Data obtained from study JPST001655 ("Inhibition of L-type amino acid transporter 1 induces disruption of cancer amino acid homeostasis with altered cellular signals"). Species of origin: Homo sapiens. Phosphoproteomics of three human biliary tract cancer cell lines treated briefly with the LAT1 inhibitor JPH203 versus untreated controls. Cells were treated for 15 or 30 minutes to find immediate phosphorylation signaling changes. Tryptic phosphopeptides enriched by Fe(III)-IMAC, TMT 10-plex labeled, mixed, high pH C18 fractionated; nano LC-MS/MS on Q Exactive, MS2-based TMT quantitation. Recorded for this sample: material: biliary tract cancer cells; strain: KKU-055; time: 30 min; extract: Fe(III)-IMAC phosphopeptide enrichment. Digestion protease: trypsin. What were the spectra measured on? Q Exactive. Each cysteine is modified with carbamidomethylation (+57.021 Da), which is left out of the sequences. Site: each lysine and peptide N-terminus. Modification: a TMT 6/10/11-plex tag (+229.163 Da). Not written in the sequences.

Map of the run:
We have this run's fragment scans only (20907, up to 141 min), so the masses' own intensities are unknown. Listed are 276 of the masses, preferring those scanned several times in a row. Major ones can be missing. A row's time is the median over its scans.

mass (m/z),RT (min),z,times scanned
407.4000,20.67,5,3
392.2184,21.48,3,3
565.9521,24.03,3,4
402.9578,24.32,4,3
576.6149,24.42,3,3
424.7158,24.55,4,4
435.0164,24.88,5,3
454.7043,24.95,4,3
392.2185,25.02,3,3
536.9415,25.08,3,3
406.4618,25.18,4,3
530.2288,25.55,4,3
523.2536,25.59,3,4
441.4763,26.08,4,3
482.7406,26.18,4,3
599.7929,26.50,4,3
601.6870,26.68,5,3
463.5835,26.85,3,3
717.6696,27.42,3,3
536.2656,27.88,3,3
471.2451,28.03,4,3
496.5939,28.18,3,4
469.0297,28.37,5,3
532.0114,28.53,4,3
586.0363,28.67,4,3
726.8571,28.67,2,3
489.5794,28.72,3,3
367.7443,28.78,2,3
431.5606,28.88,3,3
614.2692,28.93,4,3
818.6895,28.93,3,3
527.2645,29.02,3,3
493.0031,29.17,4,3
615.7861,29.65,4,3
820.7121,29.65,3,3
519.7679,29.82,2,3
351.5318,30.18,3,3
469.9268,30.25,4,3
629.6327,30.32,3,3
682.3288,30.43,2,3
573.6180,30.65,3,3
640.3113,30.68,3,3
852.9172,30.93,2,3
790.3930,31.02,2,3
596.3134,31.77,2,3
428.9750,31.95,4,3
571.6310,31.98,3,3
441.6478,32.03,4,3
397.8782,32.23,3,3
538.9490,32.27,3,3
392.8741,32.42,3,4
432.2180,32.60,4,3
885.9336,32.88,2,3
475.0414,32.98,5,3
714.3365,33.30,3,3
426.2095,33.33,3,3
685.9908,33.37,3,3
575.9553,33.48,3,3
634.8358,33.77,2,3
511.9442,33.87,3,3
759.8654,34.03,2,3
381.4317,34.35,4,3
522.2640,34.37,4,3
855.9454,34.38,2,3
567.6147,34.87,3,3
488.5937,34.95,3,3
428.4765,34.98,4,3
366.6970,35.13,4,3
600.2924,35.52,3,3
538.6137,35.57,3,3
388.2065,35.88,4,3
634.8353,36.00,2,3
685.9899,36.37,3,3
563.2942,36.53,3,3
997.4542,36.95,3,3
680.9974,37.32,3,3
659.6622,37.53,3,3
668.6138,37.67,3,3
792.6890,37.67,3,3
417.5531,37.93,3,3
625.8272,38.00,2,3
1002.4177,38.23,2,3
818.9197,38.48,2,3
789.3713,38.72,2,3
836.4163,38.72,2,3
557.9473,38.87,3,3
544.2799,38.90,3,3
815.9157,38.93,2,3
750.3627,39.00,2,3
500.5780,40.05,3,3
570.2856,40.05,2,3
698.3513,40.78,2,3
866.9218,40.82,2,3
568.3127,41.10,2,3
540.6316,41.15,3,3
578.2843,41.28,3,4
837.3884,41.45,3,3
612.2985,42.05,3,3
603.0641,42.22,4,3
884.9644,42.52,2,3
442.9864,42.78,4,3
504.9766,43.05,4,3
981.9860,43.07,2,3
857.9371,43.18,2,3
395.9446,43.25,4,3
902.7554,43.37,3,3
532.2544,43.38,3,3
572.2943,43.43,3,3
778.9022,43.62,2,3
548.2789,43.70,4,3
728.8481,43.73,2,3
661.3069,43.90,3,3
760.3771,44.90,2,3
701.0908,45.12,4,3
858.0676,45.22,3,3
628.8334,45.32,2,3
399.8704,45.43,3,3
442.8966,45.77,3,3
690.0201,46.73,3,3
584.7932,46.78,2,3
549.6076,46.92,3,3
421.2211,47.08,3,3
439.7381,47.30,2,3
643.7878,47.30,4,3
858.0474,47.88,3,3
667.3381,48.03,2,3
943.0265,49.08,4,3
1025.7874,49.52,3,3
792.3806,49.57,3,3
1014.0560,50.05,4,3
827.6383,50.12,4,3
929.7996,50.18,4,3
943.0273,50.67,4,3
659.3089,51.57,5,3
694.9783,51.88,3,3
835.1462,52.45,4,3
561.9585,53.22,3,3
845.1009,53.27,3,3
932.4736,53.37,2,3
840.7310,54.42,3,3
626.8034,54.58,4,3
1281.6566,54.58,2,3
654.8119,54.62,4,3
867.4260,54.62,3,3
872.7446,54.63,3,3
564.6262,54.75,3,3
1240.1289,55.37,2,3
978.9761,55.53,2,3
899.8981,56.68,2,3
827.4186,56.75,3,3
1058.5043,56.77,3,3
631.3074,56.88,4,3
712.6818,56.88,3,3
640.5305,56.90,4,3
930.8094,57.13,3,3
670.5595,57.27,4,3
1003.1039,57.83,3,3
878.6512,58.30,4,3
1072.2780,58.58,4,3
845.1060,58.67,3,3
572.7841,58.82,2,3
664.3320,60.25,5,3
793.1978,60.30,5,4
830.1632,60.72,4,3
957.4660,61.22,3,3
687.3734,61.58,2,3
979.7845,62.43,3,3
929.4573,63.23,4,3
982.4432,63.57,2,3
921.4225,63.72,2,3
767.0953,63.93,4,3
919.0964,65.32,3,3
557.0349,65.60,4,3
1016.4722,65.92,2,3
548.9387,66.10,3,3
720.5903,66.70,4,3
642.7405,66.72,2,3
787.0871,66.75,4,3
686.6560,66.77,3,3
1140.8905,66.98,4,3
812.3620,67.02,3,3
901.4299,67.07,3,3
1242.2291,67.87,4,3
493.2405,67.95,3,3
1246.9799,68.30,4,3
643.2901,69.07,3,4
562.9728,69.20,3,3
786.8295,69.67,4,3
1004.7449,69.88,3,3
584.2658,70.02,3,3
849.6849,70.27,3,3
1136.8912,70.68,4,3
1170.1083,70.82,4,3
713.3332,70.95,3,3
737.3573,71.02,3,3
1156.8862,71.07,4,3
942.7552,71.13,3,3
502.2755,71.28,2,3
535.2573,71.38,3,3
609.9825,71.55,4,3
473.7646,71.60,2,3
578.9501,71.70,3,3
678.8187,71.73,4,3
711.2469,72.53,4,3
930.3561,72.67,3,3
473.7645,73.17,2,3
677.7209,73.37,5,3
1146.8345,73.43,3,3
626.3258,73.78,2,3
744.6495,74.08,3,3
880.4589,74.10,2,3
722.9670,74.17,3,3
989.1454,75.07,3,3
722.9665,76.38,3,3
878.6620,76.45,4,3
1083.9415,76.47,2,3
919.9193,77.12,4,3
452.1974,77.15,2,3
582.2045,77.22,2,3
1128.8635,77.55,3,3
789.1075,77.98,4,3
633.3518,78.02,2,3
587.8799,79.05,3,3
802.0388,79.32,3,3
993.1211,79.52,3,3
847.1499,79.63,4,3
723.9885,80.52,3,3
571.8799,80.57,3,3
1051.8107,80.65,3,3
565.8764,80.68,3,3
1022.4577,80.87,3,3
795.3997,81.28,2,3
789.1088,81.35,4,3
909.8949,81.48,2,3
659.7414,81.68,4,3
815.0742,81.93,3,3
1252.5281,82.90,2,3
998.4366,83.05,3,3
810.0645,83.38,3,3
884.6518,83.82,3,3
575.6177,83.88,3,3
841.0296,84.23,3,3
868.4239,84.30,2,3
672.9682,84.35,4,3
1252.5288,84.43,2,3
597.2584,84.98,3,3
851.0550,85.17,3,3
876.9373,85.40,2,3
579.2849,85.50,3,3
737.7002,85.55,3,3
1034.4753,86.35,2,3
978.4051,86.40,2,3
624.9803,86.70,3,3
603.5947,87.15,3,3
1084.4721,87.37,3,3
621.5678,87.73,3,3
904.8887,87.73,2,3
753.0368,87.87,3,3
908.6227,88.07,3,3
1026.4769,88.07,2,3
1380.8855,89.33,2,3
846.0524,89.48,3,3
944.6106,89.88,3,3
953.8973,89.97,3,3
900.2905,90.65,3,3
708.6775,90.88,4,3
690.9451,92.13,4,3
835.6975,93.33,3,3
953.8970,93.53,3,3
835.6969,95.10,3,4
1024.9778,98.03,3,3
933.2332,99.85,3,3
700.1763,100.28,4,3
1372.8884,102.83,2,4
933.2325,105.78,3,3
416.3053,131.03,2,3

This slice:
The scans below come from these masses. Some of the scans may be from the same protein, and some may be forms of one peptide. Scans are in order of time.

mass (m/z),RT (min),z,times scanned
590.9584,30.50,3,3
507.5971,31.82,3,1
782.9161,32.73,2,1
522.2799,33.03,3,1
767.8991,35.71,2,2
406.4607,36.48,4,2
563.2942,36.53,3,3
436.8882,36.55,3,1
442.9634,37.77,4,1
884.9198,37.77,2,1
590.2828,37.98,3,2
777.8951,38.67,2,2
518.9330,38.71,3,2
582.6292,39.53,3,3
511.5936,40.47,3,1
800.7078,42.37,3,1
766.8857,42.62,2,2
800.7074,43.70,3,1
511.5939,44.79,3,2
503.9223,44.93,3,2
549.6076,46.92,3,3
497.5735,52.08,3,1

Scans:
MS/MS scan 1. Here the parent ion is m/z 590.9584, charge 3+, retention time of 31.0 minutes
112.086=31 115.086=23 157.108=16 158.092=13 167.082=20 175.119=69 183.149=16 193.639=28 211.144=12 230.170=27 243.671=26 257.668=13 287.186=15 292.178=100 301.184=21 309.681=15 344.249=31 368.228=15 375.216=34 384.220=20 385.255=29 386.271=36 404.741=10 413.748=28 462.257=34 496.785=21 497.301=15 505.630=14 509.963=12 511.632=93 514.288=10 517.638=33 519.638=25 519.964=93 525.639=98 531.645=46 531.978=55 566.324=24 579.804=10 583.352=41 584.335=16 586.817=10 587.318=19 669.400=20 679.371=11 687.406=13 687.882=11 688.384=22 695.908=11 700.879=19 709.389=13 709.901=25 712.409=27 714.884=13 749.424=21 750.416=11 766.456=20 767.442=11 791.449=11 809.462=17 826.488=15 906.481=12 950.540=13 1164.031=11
Top hit: RQS[Phospho]PS[Phospho]PSTRPIR (confidence 0.95)
Fragment annotation: 112.086 = immonium R-NH3, 157.108 = y1-H2O+, 158.092 = y1-NH3+, 175.119 = y1+, 193.639 = b1++, 230.170 = intact tag, 257.668 = b2++, 292.178 = b3-H3PO4++, 368.228 = y3-NH3+, 385.255 = y3+, 386.271 = b1+, 404.741 = y7-H2O++, 413.748 = y7++, 496.785 = y9-H3PO4++, 497.301 = b2-NH3+, 583.352 = b3-H3PO4+, 712.409 = y6-NH3+, 809.462 = y7-NH3+, 826.488 = y7+

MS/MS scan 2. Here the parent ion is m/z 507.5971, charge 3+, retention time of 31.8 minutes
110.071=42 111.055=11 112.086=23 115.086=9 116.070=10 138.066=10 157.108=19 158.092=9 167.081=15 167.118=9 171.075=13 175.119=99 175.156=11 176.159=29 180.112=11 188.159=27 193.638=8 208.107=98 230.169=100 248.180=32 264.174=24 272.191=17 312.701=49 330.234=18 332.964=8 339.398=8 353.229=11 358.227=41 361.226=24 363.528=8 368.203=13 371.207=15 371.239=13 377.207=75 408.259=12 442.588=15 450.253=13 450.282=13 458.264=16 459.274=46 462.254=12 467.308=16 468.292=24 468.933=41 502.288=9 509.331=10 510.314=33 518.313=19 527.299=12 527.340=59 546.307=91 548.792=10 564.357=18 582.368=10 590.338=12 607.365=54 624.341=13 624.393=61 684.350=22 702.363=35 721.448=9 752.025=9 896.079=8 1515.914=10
Top hit: QTSSS[Phospho]PPPVRR (confidence 0.70); or QTSS[Phospho]SPPPVRR (confidence 0.25)
Fragment annotation for the leading candidate: 112.086 = immonium R-NH3, 157.108 = y1-H2O+, 158.092 = y1-NH3+, 175.119 = y1+, 230.169 = intact tag, 264.174 = y4++, 312.701 = y5++, 330.234 = a1+, 353.229 = int. PVR, 358.227 = b1+, 361.226 = y6++, 450.282 = int. PPVR, 459.274 = b2+, 509.331 = y4-H2O+, 510.314 = y4-NH3+, 518.313 = a3+, 527.340 = y4+, 546.307 = b3+, 607.365 = y5-NH3+, 624.393 = y5+, 702.363 = b5-H3PO4+, 721.448 = y6+

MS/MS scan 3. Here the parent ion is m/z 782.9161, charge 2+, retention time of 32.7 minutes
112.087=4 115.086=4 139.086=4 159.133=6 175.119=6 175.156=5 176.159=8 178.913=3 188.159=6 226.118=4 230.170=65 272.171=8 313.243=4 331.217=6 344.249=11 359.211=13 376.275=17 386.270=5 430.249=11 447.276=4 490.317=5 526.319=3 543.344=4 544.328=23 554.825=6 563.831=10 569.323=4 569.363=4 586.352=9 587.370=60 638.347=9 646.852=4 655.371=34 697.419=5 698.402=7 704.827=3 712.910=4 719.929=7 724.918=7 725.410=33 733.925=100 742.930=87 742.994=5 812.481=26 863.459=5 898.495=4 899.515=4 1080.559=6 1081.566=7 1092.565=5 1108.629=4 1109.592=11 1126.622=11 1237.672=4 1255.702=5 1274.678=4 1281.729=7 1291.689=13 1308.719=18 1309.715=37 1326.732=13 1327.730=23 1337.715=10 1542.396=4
Top hit: EARS[Phospho]PQPNK (confidence 0.99)
Fragment annotation: 112.087 = immonium R-NH3, 230.170 = intact tag, 331.217 = a1+, 359.211 = b1+, 376.275 = y1+, 430.249 = b2+, 490.317 = y2+, 554.825 = y8-H3PO4++, 569.323 = b3-NH3+, 569.363 = y3-H2O+, 586.352 = b3+, 587.370 = y3+, 655.371 = b4-H3PO4+, 697.419 = y4-H2O+, 698.402 = y4-NH3+, 733.925 = precursor-H3PO4++, 812.481 = y5+, 1108.629 = y8-H3PO4+

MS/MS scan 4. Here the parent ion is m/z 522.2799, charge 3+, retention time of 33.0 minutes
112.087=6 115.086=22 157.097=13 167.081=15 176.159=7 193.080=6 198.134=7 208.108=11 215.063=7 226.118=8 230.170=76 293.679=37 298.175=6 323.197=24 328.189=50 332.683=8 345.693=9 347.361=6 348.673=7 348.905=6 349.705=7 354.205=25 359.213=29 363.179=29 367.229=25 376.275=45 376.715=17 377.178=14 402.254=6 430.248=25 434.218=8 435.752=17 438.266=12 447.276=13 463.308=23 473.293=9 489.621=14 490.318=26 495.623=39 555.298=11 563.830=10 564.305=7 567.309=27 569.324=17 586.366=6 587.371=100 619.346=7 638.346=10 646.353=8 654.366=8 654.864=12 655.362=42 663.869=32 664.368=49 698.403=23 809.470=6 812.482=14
The same neutral mass as scan 3, in a different charge state and at about the same time. Recurring here: that scan's b1+, b2+, y1+, y2+, y3+ and y5+.
Top hit: EARS[Phospho]PQPNK (confidence 0.99)
Fragment annotation: 112.087 = immonium R-NH3, 226.118 = int. PQ, 230.170 = intact tag, 293.679 = b3++, 328.189 = b4-H3PO4++, 349.705 = y4-NH3++, 359.213 = b1+, 376.275 = y1+, 376.715 = b5-H3PO4++, 377.178 = b4++, 402.254 = a2+, 430.248 = b2+, 473.293 = y2-NH3+, 489.621 = precursor-H3PO4+++, 490.318 = y2+, 569.324 = b3-NH3+, 587.371 = y3+, 698.403 = y4-NH3+, 812.482 = y5+

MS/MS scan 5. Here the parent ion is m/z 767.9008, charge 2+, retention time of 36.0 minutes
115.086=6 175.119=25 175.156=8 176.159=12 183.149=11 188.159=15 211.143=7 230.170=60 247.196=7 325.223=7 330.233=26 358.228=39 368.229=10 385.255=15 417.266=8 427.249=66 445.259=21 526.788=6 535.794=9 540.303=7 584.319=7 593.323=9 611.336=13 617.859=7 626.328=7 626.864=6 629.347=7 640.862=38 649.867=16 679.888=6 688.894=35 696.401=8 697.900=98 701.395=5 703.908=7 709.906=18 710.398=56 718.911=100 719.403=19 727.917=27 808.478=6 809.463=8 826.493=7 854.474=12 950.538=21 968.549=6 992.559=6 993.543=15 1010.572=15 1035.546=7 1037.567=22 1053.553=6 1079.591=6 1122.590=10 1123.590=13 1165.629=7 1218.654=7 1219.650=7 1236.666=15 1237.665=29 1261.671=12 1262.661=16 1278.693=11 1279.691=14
Top hit: QSPS[Phospho]PSTRPIR (confidence 0.50); or QS[Phospho]PSPSTRPIR (confidence 0.45)
Fragment annotation for the leading candidate: 175.119 = y1+, 230.170 = intact tag, 330.233 = a1+, 358.228 = b1+, 368.229 = y3-NH3+, 385.255 = y3+, 417.266 = a2+, 427.249 = b2-H2O+, 445.259 = b2+, 526.788 = b8-H3PO4++, 540.303 = y10-H3PO4++, 611.336 = b4-H3PO4+, 718.911 = precursor-H3PO4++, 808.478 = y7-H2O+, 809.463 = y7-NH3+, 826.493 = y7+, 992.559 = y9-H3PO4+, 1079.591 = y10-H3PO4+

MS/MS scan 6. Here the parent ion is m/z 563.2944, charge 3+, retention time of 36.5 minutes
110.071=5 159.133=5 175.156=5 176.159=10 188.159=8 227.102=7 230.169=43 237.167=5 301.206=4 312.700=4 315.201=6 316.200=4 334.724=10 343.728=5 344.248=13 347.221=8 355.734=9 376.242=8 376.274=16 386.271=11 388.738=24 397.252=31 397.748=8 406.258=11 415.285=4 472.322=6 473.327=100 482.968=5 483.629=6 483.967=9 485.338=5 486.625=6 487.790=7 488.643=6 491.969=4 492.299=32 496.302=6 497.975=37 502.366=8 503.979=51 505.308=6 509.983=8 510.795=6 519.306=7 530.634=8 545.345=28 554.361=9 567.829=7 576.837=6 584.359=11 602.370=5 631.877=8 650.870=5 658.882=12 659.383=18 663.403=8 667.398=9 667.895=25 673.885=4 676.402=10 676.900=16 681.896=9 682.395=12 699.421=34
Top hit: RVS[Phospho]RT[Phospho]PEPK (confidence 0.99)
Fragment annotation: 230.169 = intact tag, 237.167 = y2++, 355.734 = b4-H3PO4++, 376.274 = y1+, 386.271 = b1+, 473.327 = y2+, 485.338 = b2+, 530.634 = precursor-H3PO4+++, 554.361 = b3-H3PO4+, 584.359 = y3-H2O+, 602.370 = y3+, 682.395 = y4-NH3+, 699.421 = y4+

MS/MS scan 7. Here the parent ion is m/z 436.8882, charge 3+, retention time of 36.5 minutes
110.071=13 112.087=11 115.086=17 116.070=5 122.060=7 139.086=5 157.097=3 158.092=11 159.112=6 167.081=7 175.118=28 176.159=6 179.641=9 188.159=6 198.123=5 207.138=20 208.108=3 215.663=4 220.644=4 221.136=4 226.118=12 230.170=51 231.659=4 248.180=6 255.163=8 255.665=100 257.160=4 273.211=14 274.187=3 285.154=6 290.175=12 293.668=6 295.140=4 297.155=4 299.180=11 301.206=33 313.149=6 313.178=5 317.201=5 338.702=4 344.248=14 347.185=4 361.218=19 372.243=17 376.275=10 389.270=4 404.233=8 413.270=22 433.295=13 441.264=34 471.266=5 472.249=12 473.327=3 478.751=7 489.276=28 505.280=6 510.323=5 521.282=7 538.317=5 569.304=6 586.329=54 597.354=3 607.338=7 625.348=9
Top hit: AAS[Phospho]PSPQSVR (confidence 0.98)
Fragment annotation: 112.087 = immonium R-NH3, 158.092 = y1-NH3+, 175.118 = y1+, 198.123 = int. PQ-CO, 226.118 = int. PQ, 230.170 = intact tag, 257.160 = y2-NH3+, 273.211 = a1+, 274.187 = y2+, 285.154 = y5-NH3++, 293.668 = y5++, 295.140 = int. SPQ-H2O, 301.206 = b1+, 313.149 = int. SPQ, 344.248 = a2+, 361.218 = y3+, 372.243 = b2+, 404.233 = precursor-H3PO4+++, 441.264 = b3-H3PO4+, 471.266 = y4-H2O+, 472.249 = y4-NH3+, 489.276 = y4+, 538.317 = b4-H3PO4+, 569.304 = y5-NH3+, 586.329 = y5+, 625.348 = b5-H3PO4+

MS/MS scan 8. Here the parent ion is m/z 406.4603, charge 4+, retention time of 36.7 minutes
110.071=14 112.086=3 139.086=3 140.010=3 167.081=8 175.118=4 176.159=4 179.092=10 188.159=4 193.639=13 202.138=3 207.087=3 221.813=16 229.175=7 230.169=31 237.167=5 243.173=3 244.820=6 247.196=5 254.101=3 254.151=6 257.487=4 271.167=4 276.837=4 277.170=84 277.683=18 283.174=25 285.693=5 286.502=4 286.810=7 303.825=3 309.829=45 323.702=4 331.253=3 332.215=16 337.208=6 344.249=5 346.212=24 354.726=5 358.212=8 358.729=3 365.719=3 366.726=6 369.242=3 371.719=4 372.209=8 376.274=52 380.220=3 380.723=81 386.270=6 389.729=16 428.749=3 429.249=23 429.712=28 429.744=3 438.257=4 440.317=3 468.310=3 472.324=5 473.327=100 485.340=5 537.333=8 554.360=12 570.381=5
Top hit: RVS[Phospho]HS[Phospho]PPPK (confidence 0.99)
Fragment annotation: 110.071 = immonium H, 112.086 = immonium R-NH3, 193.639 = b1++, 230.169 = intact tag, 237.167 = y2++, 243.173 = b2++, 277.683 = b3-H3PO4++, 285.693 = y3++, 346.212 = b4-H3PO4++, 376.274 = y1+, 386.270 = b1+, 429.712 = b5-H3PO4++, 468.310 = b2-NH3+, 473.327 = y2+, 485.340 = b2+, 554.360 = b3-H3PO4+, 570.381 = y3+

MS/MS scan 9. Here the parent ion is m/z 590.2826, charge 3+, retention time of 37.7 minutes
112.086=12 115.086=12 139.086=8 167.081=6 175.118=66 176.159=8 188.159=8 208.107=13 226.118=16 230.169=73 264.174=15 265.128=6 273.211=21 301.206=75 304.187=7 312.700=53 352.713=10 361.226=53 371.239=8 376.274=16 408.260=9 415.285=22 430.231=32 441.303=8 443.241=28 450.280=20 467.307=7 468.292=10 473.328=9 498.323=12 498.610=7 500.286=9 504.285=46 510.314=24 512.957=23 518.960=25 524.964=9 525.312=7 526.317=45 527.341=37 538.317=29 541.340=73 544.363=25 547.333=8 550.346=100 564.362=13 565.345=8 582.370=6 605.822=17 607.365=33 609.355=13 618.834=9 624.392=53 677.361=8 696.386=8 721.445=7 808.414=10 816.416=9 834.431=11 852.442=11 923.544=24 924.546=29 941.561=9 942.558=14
Top hit: APQTSS[Phospho]S[Phospho]PPPVRR (confidence 0.35); or APQTS[Phospho]SS[Phospho]PPPVRR (confidence 0.25); or APQT[Phospho]SSS[Phospho]PPPVRR (confidence 0.25); or APQTS[Phospho]S[Phospho]SPPPVRR (confidence 0.05)
Fragment annotation for the leading candidate: 112.086 = immonium R-NH3, 175.118 = y1+, 230.169 = intact tag, 264.174 = y4++, 273.211 = a1+, 301.206 = b1+, 304.187 = y5-NH3++, 312.700 = y5++, 352.713 = y6-NH3++, 361.226 = y6++, 450.280 = int. PPVR, 498.323 = a3+, 510.314 = y4-NH3+, 526.317 = b3+, 527.341 = y4+, 547.333 = int. PPPVR, 607.365 = y5-NH3+, 609.355 = b4-H2O+, 624.392 = y5+, 696.386 = b5-H2O+, 721.445 = y6+

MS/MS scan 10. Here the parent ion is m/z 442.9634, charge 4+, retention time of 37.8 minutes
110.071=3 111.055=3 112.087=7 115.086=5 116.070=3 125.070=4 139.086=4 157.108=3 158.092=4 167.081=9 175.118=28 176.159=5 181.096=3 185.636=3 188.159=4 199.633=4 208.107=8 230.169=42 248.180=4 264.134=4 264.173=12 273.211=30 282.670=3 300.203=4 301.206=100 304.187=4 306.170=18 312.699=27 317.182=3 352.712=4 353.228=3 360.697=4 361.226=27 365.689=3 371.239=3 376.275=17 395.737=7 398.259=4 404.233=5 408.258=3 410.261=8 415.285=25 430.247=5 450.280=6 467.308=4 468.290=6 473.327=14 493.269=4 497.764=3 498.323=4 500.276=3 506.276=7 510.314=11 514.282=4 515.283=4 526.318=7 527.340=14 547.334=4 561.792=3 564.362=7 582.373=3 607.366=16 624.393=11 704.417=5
Top hit: APQT[Phospho]SSS[Phospho]PPPVRR (confidence 0.35); or APQTS[Phospho]SS[Phospho]PPPVRR (confidence 0.35); or APQTSS[Phospho]S[Phospho]PPPVRR (confidence 0.25)
Fragment annotation for the leading candidate: 112.087 = immonium R-NH3, 157.108 = y1-H2O+, 158.092 = y1-NH3+, 175.118 = y1+, 230.169 = intact tag, 264.173 = y4++, 273.211 = a1+, 301.206 = b1+, 304.187 = y5-NH3++, 312.699 = y5++, 352.712 = y6-NH3++, 353.228 = int. PVR, 361.226 = y6++, 395.737 = y7-H3PO4++, 398.259 = b2+, 450.280 = int. PPVR, 498.323 = a3+, 510.314 = y4-NH3+, 526.318 = b3+, 527.340 = y4+, 547.334 = int. PPPVR, 607.366 = y5-NH3+, 624.393 = y5+, 704.417 = y6-NH3+

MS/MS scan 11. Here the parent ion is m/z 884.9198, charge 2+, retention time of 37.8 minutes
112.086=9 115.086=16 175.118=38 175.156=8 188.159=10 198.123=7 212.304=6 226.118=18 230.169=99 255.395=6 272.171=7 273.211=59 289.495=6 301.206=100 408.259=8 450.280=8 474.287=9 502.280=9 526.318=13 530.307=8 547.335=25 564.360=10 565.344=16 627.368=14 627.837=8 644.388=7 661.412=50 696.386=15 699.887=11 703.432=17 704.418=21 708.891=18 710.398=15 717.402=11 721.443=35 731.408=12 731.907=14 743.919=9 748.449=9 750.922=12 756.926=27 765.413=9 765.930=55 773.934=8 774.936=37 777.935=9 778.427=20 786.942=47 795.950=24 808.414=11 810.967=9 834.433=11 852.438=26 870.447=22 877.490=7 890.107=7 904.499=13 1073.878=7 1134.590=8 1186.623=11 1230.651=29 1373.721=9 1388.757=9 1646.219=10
Top hit: APQTS[Phospho]SS[Phospho]PPPVRR (confidence 0.65); or APQTSS[Phospho]S[Phospho]PPPVRR (confidence 0.25)
Fragment annotation for the leading candidate: 112.086 = immonium R-NH3, 175.118 = y1+, 230.169 = intact tag, 273.211 = a1+, 301.206 = b1+, 450.280 = int. PPVR, 526.318 = b3+, 547.335 = int. PPPVR, 627.368 = b4+, 696.386 = b5-H3PO4+, 704.418 = y6-NH3+, 721.443 = y6+, 877.490 = y8-H3PO4+

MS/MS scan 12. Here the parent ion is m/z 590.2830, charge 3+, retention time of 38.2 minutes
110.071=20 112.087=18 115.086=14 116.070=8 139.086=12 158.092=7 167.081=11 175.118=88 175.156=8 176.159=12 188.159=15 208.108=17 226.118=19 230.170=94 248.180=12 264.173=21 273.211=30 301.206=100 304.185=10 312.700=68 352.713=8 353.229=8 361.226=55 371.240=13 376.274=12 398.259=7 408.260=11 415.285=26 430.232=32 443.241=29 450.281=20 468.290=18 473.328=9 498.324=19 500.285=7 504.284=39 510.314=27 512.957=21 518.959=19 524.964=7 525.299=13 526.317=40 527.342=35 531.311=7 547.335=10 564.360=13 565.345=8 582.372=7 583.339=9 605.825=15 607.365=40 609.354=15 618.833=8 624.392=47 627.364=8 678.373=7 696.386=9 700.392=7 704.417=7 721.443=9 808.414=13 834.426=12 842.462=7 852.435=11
Top hit: APQTSS[Phospho]S[Phospho]PPPVRR (confidence 0.45); or APQTS[Phospho]SS[Phospho]PPPVRR (confidence 0.40); or APQTS[Phospho]S[Phospho]SPPPVRR (confidence 0.10)
Fragment annotation for the leading candidate: 112.087 = immonium R-NH3, 158.092 = y1-NH3+, 175.118 = y1+, 226.118 = int. PQ, 230.170 = intact tag, 264.173 = y4++, 273.211 = a1+, 301.206 = b1+, 304.185 = y5-NH3++, 312.700 = y5++, 352.713 = y6-NH3++, 353.229 = int. PVR, 361.226 = y6++, 398.259 = b2+, 450.281 = int. PPVR, 498.324 = a3+, 510.314 = y4-NH3+, 526.317 = b3+, 527.342 = y4+, 547.335 = int. PPPVR, 607.365 = y5-NH3+, 609.354 = b4-H2O+, 624.392 = y5+, 627.364 = b4+, 696.386 = b5-H2O+, 704.417 = y6-NH3+, 721.443 = y6+

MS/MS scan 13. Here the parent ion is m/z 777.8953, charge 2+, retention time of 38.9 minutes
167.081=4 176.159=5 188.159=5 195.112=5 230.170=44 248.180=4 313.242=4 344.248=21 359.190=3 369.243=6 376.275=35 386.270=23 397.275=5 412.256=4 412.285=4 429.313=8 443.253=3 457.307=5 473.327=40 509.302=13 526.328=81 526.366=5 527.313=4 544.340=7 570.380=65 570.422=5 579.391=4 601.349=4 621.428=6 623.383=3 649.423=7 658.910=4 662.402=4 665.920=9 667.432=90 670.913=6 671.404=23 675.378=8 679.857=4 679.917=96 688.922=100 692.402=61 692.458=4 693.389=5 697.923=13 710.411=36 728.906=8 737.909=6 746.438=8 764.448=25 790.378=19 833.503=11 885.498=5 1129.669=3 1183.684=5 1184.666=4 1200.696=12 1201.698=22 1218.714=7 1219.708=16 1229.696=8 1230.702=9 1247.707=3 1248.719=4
Top hit: RAS[Phospho]PS[Phospho]PPPK (confidence 0.99)
Fragment annotation: 230.170 = intact tag, 376.275 = y1+, 386.270 = b1+, 429.313 = a2+, 457.307 = b2+, 473.327 = y2+, 526.328 = b3-H3PO4+, 570.380 = y3+, 623.383 = b4-H3PO4+, 649.423 = y4-H2O+, 667.432 = y4+, 728.906 = precursor-H3PO4++, 790.378 = b5-H3PO4+, 833.503 = y6-H3PO4+

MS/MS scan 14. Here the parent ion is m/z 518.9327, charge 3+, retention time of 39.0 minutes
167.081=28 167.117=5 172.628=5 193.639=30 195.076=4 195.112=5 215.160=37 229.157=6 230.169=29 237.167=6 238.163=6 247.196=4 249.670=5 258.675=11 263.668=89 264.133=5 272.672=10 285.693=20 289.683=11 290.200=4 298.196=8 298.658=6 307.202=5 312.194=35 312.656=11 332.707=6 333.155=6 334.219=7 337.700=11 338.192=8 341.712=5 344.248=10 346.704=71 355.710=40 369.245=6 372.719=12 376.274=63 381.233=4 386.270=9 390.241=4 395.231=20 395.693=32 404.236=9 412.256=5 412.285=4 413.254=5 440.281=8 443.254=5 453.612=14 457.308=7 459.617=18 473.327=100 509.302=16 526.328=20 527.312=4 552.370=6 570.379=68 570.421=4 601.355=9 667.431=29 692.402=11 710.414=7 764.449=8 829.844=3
Same neutral mass as scan 13, in a different charge state and at about the same time. Shared peaks include that scan's b1+, b2+, y1+, y2+, y3+ and y4+.
Top hit: RAS[Phospho]PS[Phospho]PPPK (confidence 0.99)
Fragment annotation: 167.117 = int. PP-CO, 193.639 = b1++, 195.112 = int. PP, 229.157 = b2++, 230.169 = intact tag, 237.167 = y2++, 263.668 = b3-H3PO4++, 285.693 = y3++, 312.194 = b4-H3PO4++, 312.656 = b3++, 334.219 = y4++, 376.274 = y1+, 386.270 = b1+, 395.693 = b5-H3PO4++, 440.281 = b2-NH3+, 457.308 = b2+, 473.327 = y2+, 526.328 = b3-H3PO4+, 552.370 = y3-H2O+, 570.379 = y3+, 667.431 = y4+

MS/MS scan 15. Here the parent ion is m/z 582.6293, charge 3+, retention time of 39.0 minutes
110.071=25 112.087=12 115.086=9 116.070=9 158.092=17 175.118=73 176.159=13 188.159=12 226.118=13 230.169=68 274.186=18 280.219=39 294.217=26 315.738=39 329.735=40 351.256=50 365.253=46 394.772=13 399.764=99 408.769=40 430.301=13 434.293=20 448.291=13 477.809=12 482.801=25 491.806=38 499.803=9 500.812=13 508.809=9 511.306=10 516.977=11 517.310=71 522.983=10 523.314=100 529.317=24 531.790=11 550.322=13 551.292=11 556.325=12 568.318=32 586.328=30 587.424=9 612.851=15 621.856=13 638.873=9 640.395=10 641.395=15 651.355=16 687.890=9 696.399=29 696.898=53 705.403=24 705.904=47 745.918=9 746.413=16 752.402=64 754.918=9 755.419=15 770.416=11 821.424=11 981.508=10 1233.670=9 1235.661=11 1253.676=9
Relative to scan 7, this peptide measures about 437.22 Da heavier. The peaks in common include that scan's y1+, y2+ and y5+.
Top hit: KAAS[Phospho]PS[Phospho]PQSVR (confidence 0.80); or KAAS[Phospho]PSPQS[Phospho]VR (confidence 0.20)
Fragment annotation for the leading candidate: 112.087 = immonium R-NH3, 158.092 = y1-NH3+, 175.118 = y1+, 230.169 = intact tag, 274.186 = y2+, 294.217 = b1++, 329.735 = b2++, 365.253 = b3++, 399.764 = b4-H3PO4++, 448.291 = b5-H3PO4++, 531.790 = b6-H3PO4++, 568.318 = y5-H2O+, 586.328 = y5+, 587.424 = b1+, 752.402 = y7-H3PO4+

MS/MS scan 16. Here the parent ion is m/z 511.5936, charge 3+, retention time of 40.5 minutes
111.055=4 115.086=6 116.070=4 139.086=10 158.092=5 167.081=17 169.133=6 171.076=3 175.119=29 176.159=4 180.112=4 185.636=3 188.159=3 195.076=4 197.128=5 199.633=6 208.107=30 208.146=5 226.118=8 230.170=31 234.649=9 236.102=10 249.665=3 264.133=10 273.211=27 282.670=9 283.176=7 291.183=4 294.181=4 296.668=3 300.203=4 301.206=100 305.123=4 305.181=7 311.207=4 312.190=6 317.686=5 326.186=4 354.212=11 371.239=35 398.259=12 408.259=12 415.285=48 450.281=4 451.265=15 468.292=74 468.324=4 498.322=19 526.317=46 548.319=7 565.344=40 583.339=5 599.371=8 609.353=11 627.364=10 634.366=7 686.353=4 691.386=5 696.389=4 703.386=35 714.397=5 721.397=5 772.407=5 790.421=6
Top hit: APQTSSS[Phospho]PPPVR (confidence 0.98)
Fragment annotation: 158.092 = y1-NH3+, 169.133 = int. PV-CO, 175.119 = y1+, 197.128 = int. PV, 226.118 = int. PQ, 230.170 = intact tag, 234.649 = y4++, 273.211 = a1+, 283.176 = y5++, 294.181 = int. PPV, 301.206 = b1+, 317.686 = y6-H3PO4++, 354.212 = y3-NH3+, 371.239 = y3+, 398.259 = b2+, 450.281 = y4-H2O+, 451.265 = y4-NH3+, 468.292 = y4+, 498.322 = a3+, 526.317 = b3+, 548.319 = y5-NH3+, 565.344 = y5+, 599.371 = a4+, 609.353 = b4-H2O+, 627.364 = b4+, 634.366 = y6-H3PO4+, 696.389 = b5-H2O+, 714.397 = b5+, 721.397 = y7-H3PO4+

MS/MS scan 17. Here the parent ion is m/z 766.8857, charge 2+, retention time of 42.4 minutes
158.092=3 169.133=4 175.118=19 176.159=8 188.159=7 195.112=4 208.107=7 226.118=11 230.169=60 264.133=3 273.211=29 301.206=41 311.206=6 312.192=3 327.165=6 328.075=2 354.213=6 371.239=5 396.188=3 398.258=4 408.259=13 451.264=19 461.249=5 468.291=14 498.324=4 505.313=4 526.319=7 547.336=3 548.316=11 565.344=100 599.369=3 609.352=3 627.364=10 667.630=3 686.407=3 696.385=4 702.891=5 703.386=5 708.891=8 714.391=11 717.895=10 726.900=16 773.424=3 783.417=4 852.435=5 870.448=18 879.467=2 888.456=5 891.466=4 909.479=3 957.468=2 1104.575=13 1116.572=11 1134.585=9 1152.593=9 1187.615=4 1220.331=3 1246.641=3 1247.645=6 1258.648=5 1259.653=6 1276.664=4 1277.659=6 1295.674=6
Same neutral mass as scan 16, in a different charge state, but 2 min later. Recurring here: scan 16's b2+, b3+, b4+, b5+, y1+, y3+, y4+ and y5+.
Top hit: APQTSSS[Phospho]PPPVR (confidence 0.85); or APQTSS[Phospho]SPPPVR (confidence 0.10)
Fragment annotation for the leading candidate: 158.092 = y1-NH3+, 175.118 = y1+, 195.112 = int. PP, 226.118 = int. PQ, 230.169 = intact tag, 273.211 = a1+, 301.206 = b1+, 327.165 = int. PQT, 354.213 = y3-NH3+, 371.239 = y3+, 398.258 = b2+, 451.264 = y4-NH3+, 468.291 = y4+, 498.324 = a3+, 526.319 = b3+, 548.316 = y5-NH3+, 565.344 = y5+, 599.369 = a4+, 609.352 = b4-H2O+, 627.364 = b4+, 696.385 = b5-H2O+, 714.391 = b5+, 717.895 = precursor-H3PO4++, 783.417 = b6-H2O+, 870.448 = b7-H3PO4+, 909.479 = y9-H3PO4+, 1134.585 = y11-H3PO4+

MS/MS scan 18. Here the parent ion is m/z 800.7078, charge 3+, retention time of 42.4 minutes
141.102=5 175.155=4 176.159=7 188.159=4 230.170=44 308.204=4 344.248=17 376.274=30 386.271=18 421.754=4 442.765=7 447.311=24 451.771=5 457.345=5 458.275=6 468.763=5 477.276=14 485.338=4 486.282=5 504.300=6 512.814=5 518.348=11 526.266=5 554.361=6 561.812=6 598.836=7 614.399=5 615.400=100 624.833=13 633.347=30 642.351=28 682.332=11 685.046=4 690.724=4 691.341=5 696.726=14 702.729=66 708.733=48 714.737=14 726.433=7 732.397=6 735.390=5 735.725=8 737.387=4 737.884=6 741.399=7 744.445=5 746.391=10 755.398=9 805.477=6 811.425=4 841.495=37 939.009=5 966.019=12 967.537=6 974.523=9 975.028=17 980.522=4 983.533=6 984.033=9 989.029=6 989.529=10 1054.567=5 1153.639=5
Top hit: RVS[Phospho]SSRS[Phospho]VSGS[Phospho]PEPAAK (confidence 0.35); or RVSS[Phospho]SRS[Phospho]VSGS[Phospho]PEPAAK (confidence 0.25); or RVSSS[Phospho]RS[Phospho]VSGS[Phospho]PEPAAK (confidence 0.20)
Fragment annotation for the leading candidate: 230.170 = intact tag, 308.204 = y4++, 376.274 = y1+, 386.271 = b1+, 442.765 = b6-H3PO4++, 447.311 = y2+, 457.345 = a2+, 485.338 = b2+, 518.348 = y3+, 526.266 = b7-H3PO4++, 554.361 = b3-H3PO4+, 615.400 = y4+, 726.433 = y5-H2O+, 744.445 = y5+, 841.495 = y6+, 967.537 = y8-H3PO4+, 1054.567 = y9-H3PO4+, 1153.639 = y10-H3PO4+

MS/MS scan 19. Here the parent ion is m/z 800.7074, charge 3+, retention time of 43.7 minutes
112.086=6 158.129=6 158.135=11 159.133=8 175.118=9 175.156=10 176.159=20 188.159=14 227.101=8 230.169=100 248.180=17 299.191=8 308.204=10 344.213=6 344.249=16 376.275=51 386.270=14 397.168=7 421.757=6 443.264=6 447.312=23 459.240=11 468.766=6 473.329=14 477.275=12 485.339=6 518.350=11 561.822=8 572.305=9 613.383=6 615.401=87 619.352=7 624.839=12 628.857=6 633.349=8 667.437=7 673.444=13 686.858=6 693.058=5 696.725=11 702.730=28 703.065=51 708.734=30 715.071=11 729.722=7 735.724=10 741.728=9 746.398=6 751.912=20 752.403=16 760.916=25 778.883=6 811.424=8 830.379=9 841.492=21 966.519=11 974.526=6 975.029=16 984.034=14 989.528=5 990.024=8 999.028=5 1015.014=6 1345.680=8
Top hit: RVSS[Phospho]SRS[Phospho]VSGS[Phospho]PEPAAK (confidence 0.10); or RVSSSRS[Phospho]VS[Phospho]GS[Phospho]PEPAAK (confidence 0.05); or RVSS[Phospho]S[Phospho]RSVSGS[Phospho]PEPAAK (confidence 0.05); or RVS[Phospho]SSRS[Phospho]VSGS[Phospho]PEPAAK (confidence 0.05)
Fragment annotation for the leading candidate: 112.086 = immonium R-NH3, 230.169 = intact tag, 308.204 = y4++, 376.275 = y1+, 386.270 = b1+, 447.312 = y2+, 485.339 = b2+, 518.350 = y3+, 615.401 = y4+, 841.492 = y6+

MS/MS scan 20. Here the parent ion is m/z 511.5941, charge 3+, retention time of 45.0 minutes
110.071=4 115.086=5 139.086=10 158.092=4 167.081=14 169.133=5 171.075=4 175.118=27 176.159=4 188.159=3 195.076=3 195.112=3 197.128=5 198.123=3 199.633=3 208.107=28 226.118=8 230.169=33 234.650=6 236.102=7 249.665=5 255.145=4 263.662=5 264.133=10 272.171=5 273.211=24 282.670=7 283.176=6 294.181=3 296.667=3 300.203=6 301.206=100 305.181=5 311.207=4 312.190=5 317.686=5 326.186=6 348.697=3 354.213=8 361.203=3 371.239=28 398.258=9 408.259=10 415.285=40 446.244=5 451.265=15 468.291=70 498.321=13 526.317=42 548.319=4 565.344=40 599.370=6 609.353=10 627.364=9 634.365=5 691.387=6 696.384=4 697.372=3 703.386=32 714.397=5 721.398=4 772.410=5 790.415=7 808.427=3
The same precursor as scan 16, but 5 min later. Shared peaks include scan 16's b4+, b5+, y1+, y3+, y4+, y4++, y5+ and y5++.
Top hit: APQTSSS[Phospho]PPPVR (confidence 0.98)
Fragment annotation: 158.092 = y1-NH3+, 169.133 = int. PV-CO, 175.118 = y1+, 195.112 = int. PP, 197.128 = int. PV, 198.123 = int. PQ-CO, 226.118 = int. PQ, 230.169 = intact tag, 234.650 = y4++, 273.211 = a1+, 283.176 = y5++, 294.181 = int. PPV, 301.206 = b1+, 317.686 = y6-H3PO4++, 354.213 = y3-NH3+, 361.203 = y7-H3PO4++, 371.239 = y3+, 398.258 = b2+, 451.265 = y4-NH3+, 468.291 = y4+, 498.321 = a3+, 526.317 = b3+, 548.319 = y5-NH3+, 565.344 = y5+, 599.370 = a4+, 609.353 = b4-H2O+, 627.364 = b4+, 634.365 = y6-H3PO4+, 696.384 = b5-H2O+, 697.372 = b5-NH3+, 714.397 = b5+, 721.398 = y7-H3PO4+, 808.427 = y8-H3PO4+

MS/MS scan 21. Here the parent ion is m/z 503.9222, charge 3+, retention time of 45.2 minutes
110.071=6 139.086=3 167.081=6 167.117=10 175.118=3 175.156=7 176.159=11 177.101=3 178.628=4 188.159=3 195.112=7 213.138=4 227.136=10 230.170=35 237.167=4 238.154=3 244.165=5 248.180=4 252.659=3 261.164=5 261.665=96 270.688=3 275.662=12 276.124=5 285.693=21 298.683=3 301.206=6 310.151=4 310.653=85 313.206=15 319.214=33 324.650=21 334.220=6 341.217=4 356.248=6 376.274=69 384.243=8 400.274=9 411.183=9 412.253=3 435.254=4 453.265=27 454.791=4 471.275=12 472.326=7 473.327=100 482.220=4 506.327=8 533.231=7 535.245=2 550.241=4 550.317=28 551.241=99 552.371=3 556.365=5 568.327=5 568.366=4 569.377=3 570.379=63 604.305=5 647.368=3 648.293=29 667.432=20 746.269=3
Top hit: T[Phospho]AS[Phospho]PPPPPK (confidence 0.99)
Fragment annotation: 167.117 = int. PP-CO, 195.112 = int. PP, 230.170 = intact tag, 237.167 = y2++, 285.693 = y3++, 334.220 = y4++, 376.274 = y1+, 384.243 = b2-H3PO4+, 411.183 = b1+, 473.327 = y2+, 482.220 = b2+, 551.241 = b3-H3PO4+, 552.371 = y3-H2O+, 570.379 = y3+, 648.293 = b4-H3PO4+, 667.432 = y4+, 746.269 = b4+

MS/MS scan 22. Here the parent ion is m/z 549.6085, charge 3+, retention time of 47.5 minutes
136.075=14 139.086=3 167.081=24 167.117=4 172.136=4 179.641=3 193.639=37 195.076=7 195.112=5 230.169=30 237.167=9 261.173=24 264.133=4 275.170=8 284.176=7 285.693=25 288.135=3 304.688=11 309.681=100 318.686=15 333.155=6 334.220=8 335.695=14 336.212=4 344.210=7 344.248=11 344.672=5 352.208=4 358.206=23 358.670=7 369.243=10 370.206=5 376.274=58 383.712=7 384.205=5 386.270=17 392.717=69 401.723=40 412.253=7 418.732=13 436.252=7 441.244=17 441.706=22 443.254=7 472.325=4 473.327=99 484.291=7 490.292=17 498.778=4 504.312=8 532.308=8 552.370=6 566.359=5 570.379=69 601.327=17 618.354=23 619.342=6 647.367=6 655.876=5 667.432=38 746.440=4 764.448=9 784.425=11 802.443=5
Top hit: RYS[Phospho]PS[Phospho]PPPK (confidence 0.99)
Fragment annotation: 136.075 = immonium Y, 167.117 = int. PP-CO, 193.639 = b1++, 195.112 = int. PP, 230.169 = intact tag, 237.167 = y2++, 275.170 = b2++, 285.693 = y3++, 309.681 = b3-H3PO4++, 334.220 = y4++, 358.206 = b4-H3PO4++, 358.670 = b3++, 376.274 = y1+, 386.270 = b1+, 441.706 = b5-H3PO4++, 473.327 = y2+, 532.308 = b2-NH3+, 552.370 = y3-H2O+, 570.379 = y3+, 618.354 = b3-H3PO4+, 667.432 = y4+

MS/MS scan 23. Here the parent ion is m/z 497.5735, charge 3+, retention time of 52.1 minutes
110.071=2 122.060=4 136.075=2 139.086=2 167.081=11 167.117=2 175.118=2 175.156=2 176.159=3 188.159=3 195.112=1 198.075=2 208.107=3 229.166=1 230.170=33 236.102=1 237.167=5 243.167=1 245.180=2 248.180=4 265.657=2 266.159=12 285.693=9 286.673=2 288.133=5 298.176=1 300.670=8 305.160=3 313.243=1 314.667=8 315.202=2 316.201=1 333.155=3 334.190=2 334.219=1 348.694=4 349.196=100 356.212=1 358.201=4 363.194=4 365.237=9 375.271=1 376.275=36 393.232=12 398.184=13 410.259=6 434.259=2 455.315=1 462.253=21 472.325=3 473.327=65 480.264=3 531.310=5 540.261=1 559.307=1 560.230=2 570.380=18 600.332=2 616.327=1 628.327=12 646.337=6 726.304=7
Relative to scan 22, the neutral mass is about 156.11 Da lighter. The peaks in common include scan 22's y1+, y2+, y2++, y3+, y3++ and y4++.
Top hit: YS[Phospho]PS[Phospho]PPPK (confidence 0.99)
Fragment annotation: 136.075 = immonium Y, 230.170 = intact tag, 237.167 = y2++, 285.693 = y3++, 334.219 = y4++, 365.237 = a1+, 376.275 = y1+, 393.232 = b1+, 455.315 = y2-H2O+, 462.253 = b2-H3PO4+, 473.327 = y2+, 559.307 = b3-H3PO4+, 560.230 = b2+, 570.380 = y3+, 726.304 = b4-H3PO4+

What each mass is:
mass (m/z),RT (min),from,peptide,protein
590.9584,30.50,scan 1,RQS[Phospho]PS[Phospho]PSTRPIR,SRRM1
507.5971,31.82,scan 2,QTSSS[Phospho]PPPVRR (site uncertain),SRRM1
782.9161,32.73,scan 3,EARS[Phospho]PQPNK,SRRM1
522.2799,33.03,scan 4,EARS[Phospho]PQPNK,SRRM1
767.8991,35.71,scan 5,QSPS[Phospho]PSTRPIR (site uncertain),SRRM1
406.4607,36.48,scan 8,RVS[Phospho]HS[Phospho]PPPK,SRRM1
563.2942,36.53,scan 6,RVS[Phospho]RT[Phospho]PEPK,SRRM1
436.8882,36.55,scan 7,AAS[Phospho]PSPQSVR,SRRM1
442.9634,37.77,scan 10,APQT[Phospho]SSS[Phospho]PPPVRR (site uncertain),SRRM1
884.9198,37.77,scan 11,APQTS[Phospho]SS[Phospho]PPPVRR (site uncertain),SRRM1
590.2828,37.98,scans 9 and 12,APQTSS[Phospho]S[Phospho]PPPVRR (site uncertain),SRRM1
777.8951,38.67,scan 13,RAS[Phospho]PS[Phospho]PPPK,SRRM1
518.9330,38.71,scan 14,RAS[Phospho]PS[Phospho]PPPK,SRRM1
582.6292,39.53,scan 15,KAAS[Phospho]PS[Phospho]PQSVR (site uncertain),SRRM1
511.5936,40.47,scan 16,APQTSSS[Phospho]PPPVR,SRRM1
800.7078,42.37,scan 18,RVS[Phospho]SSRS[Phospho]VSGS[Phospho]PEPAAK (only a guess),"SRRM1, if the peptide is right"
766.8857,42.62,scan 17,APQTSSS[Phospho]PPPVR (site uncertain),SRRM1
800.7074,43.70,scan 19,RVSS[Phospho]SRS[Phospho]VSGS[Phospho]PEPAAK (only a guess),"SRRM1, if the peptide is right"
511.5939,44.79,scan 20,APQTSSS[Phospho]PPPVR,SRRM1
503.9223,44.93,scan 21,T[Phospho]AS[Phospho]PPPPPK,SRRM1
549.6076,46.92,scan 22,RYS[Phospho]PS[Phospho]PPPK,SRRM1
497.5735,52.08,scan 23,YS[Phospho]PS[Phospho]PPPK,SRRM1

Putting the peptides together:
- Scans 1, 2, 3, 4, 5, 6, 7, 8, 9, 10, 11, 12, 13, 14, 15, 16, 17, 20, 21, 22 and 23: 14 peptides of Serine/arginine repetitive matrix protein 1 (SRRM1, Q8IYB3). These scans cover residues 603-611, 614-622, 624-632, 634-642, 672-680, 690-702, 711-731 and 735-745 of its 904 residues. Scans 18 and 19 may belong here too.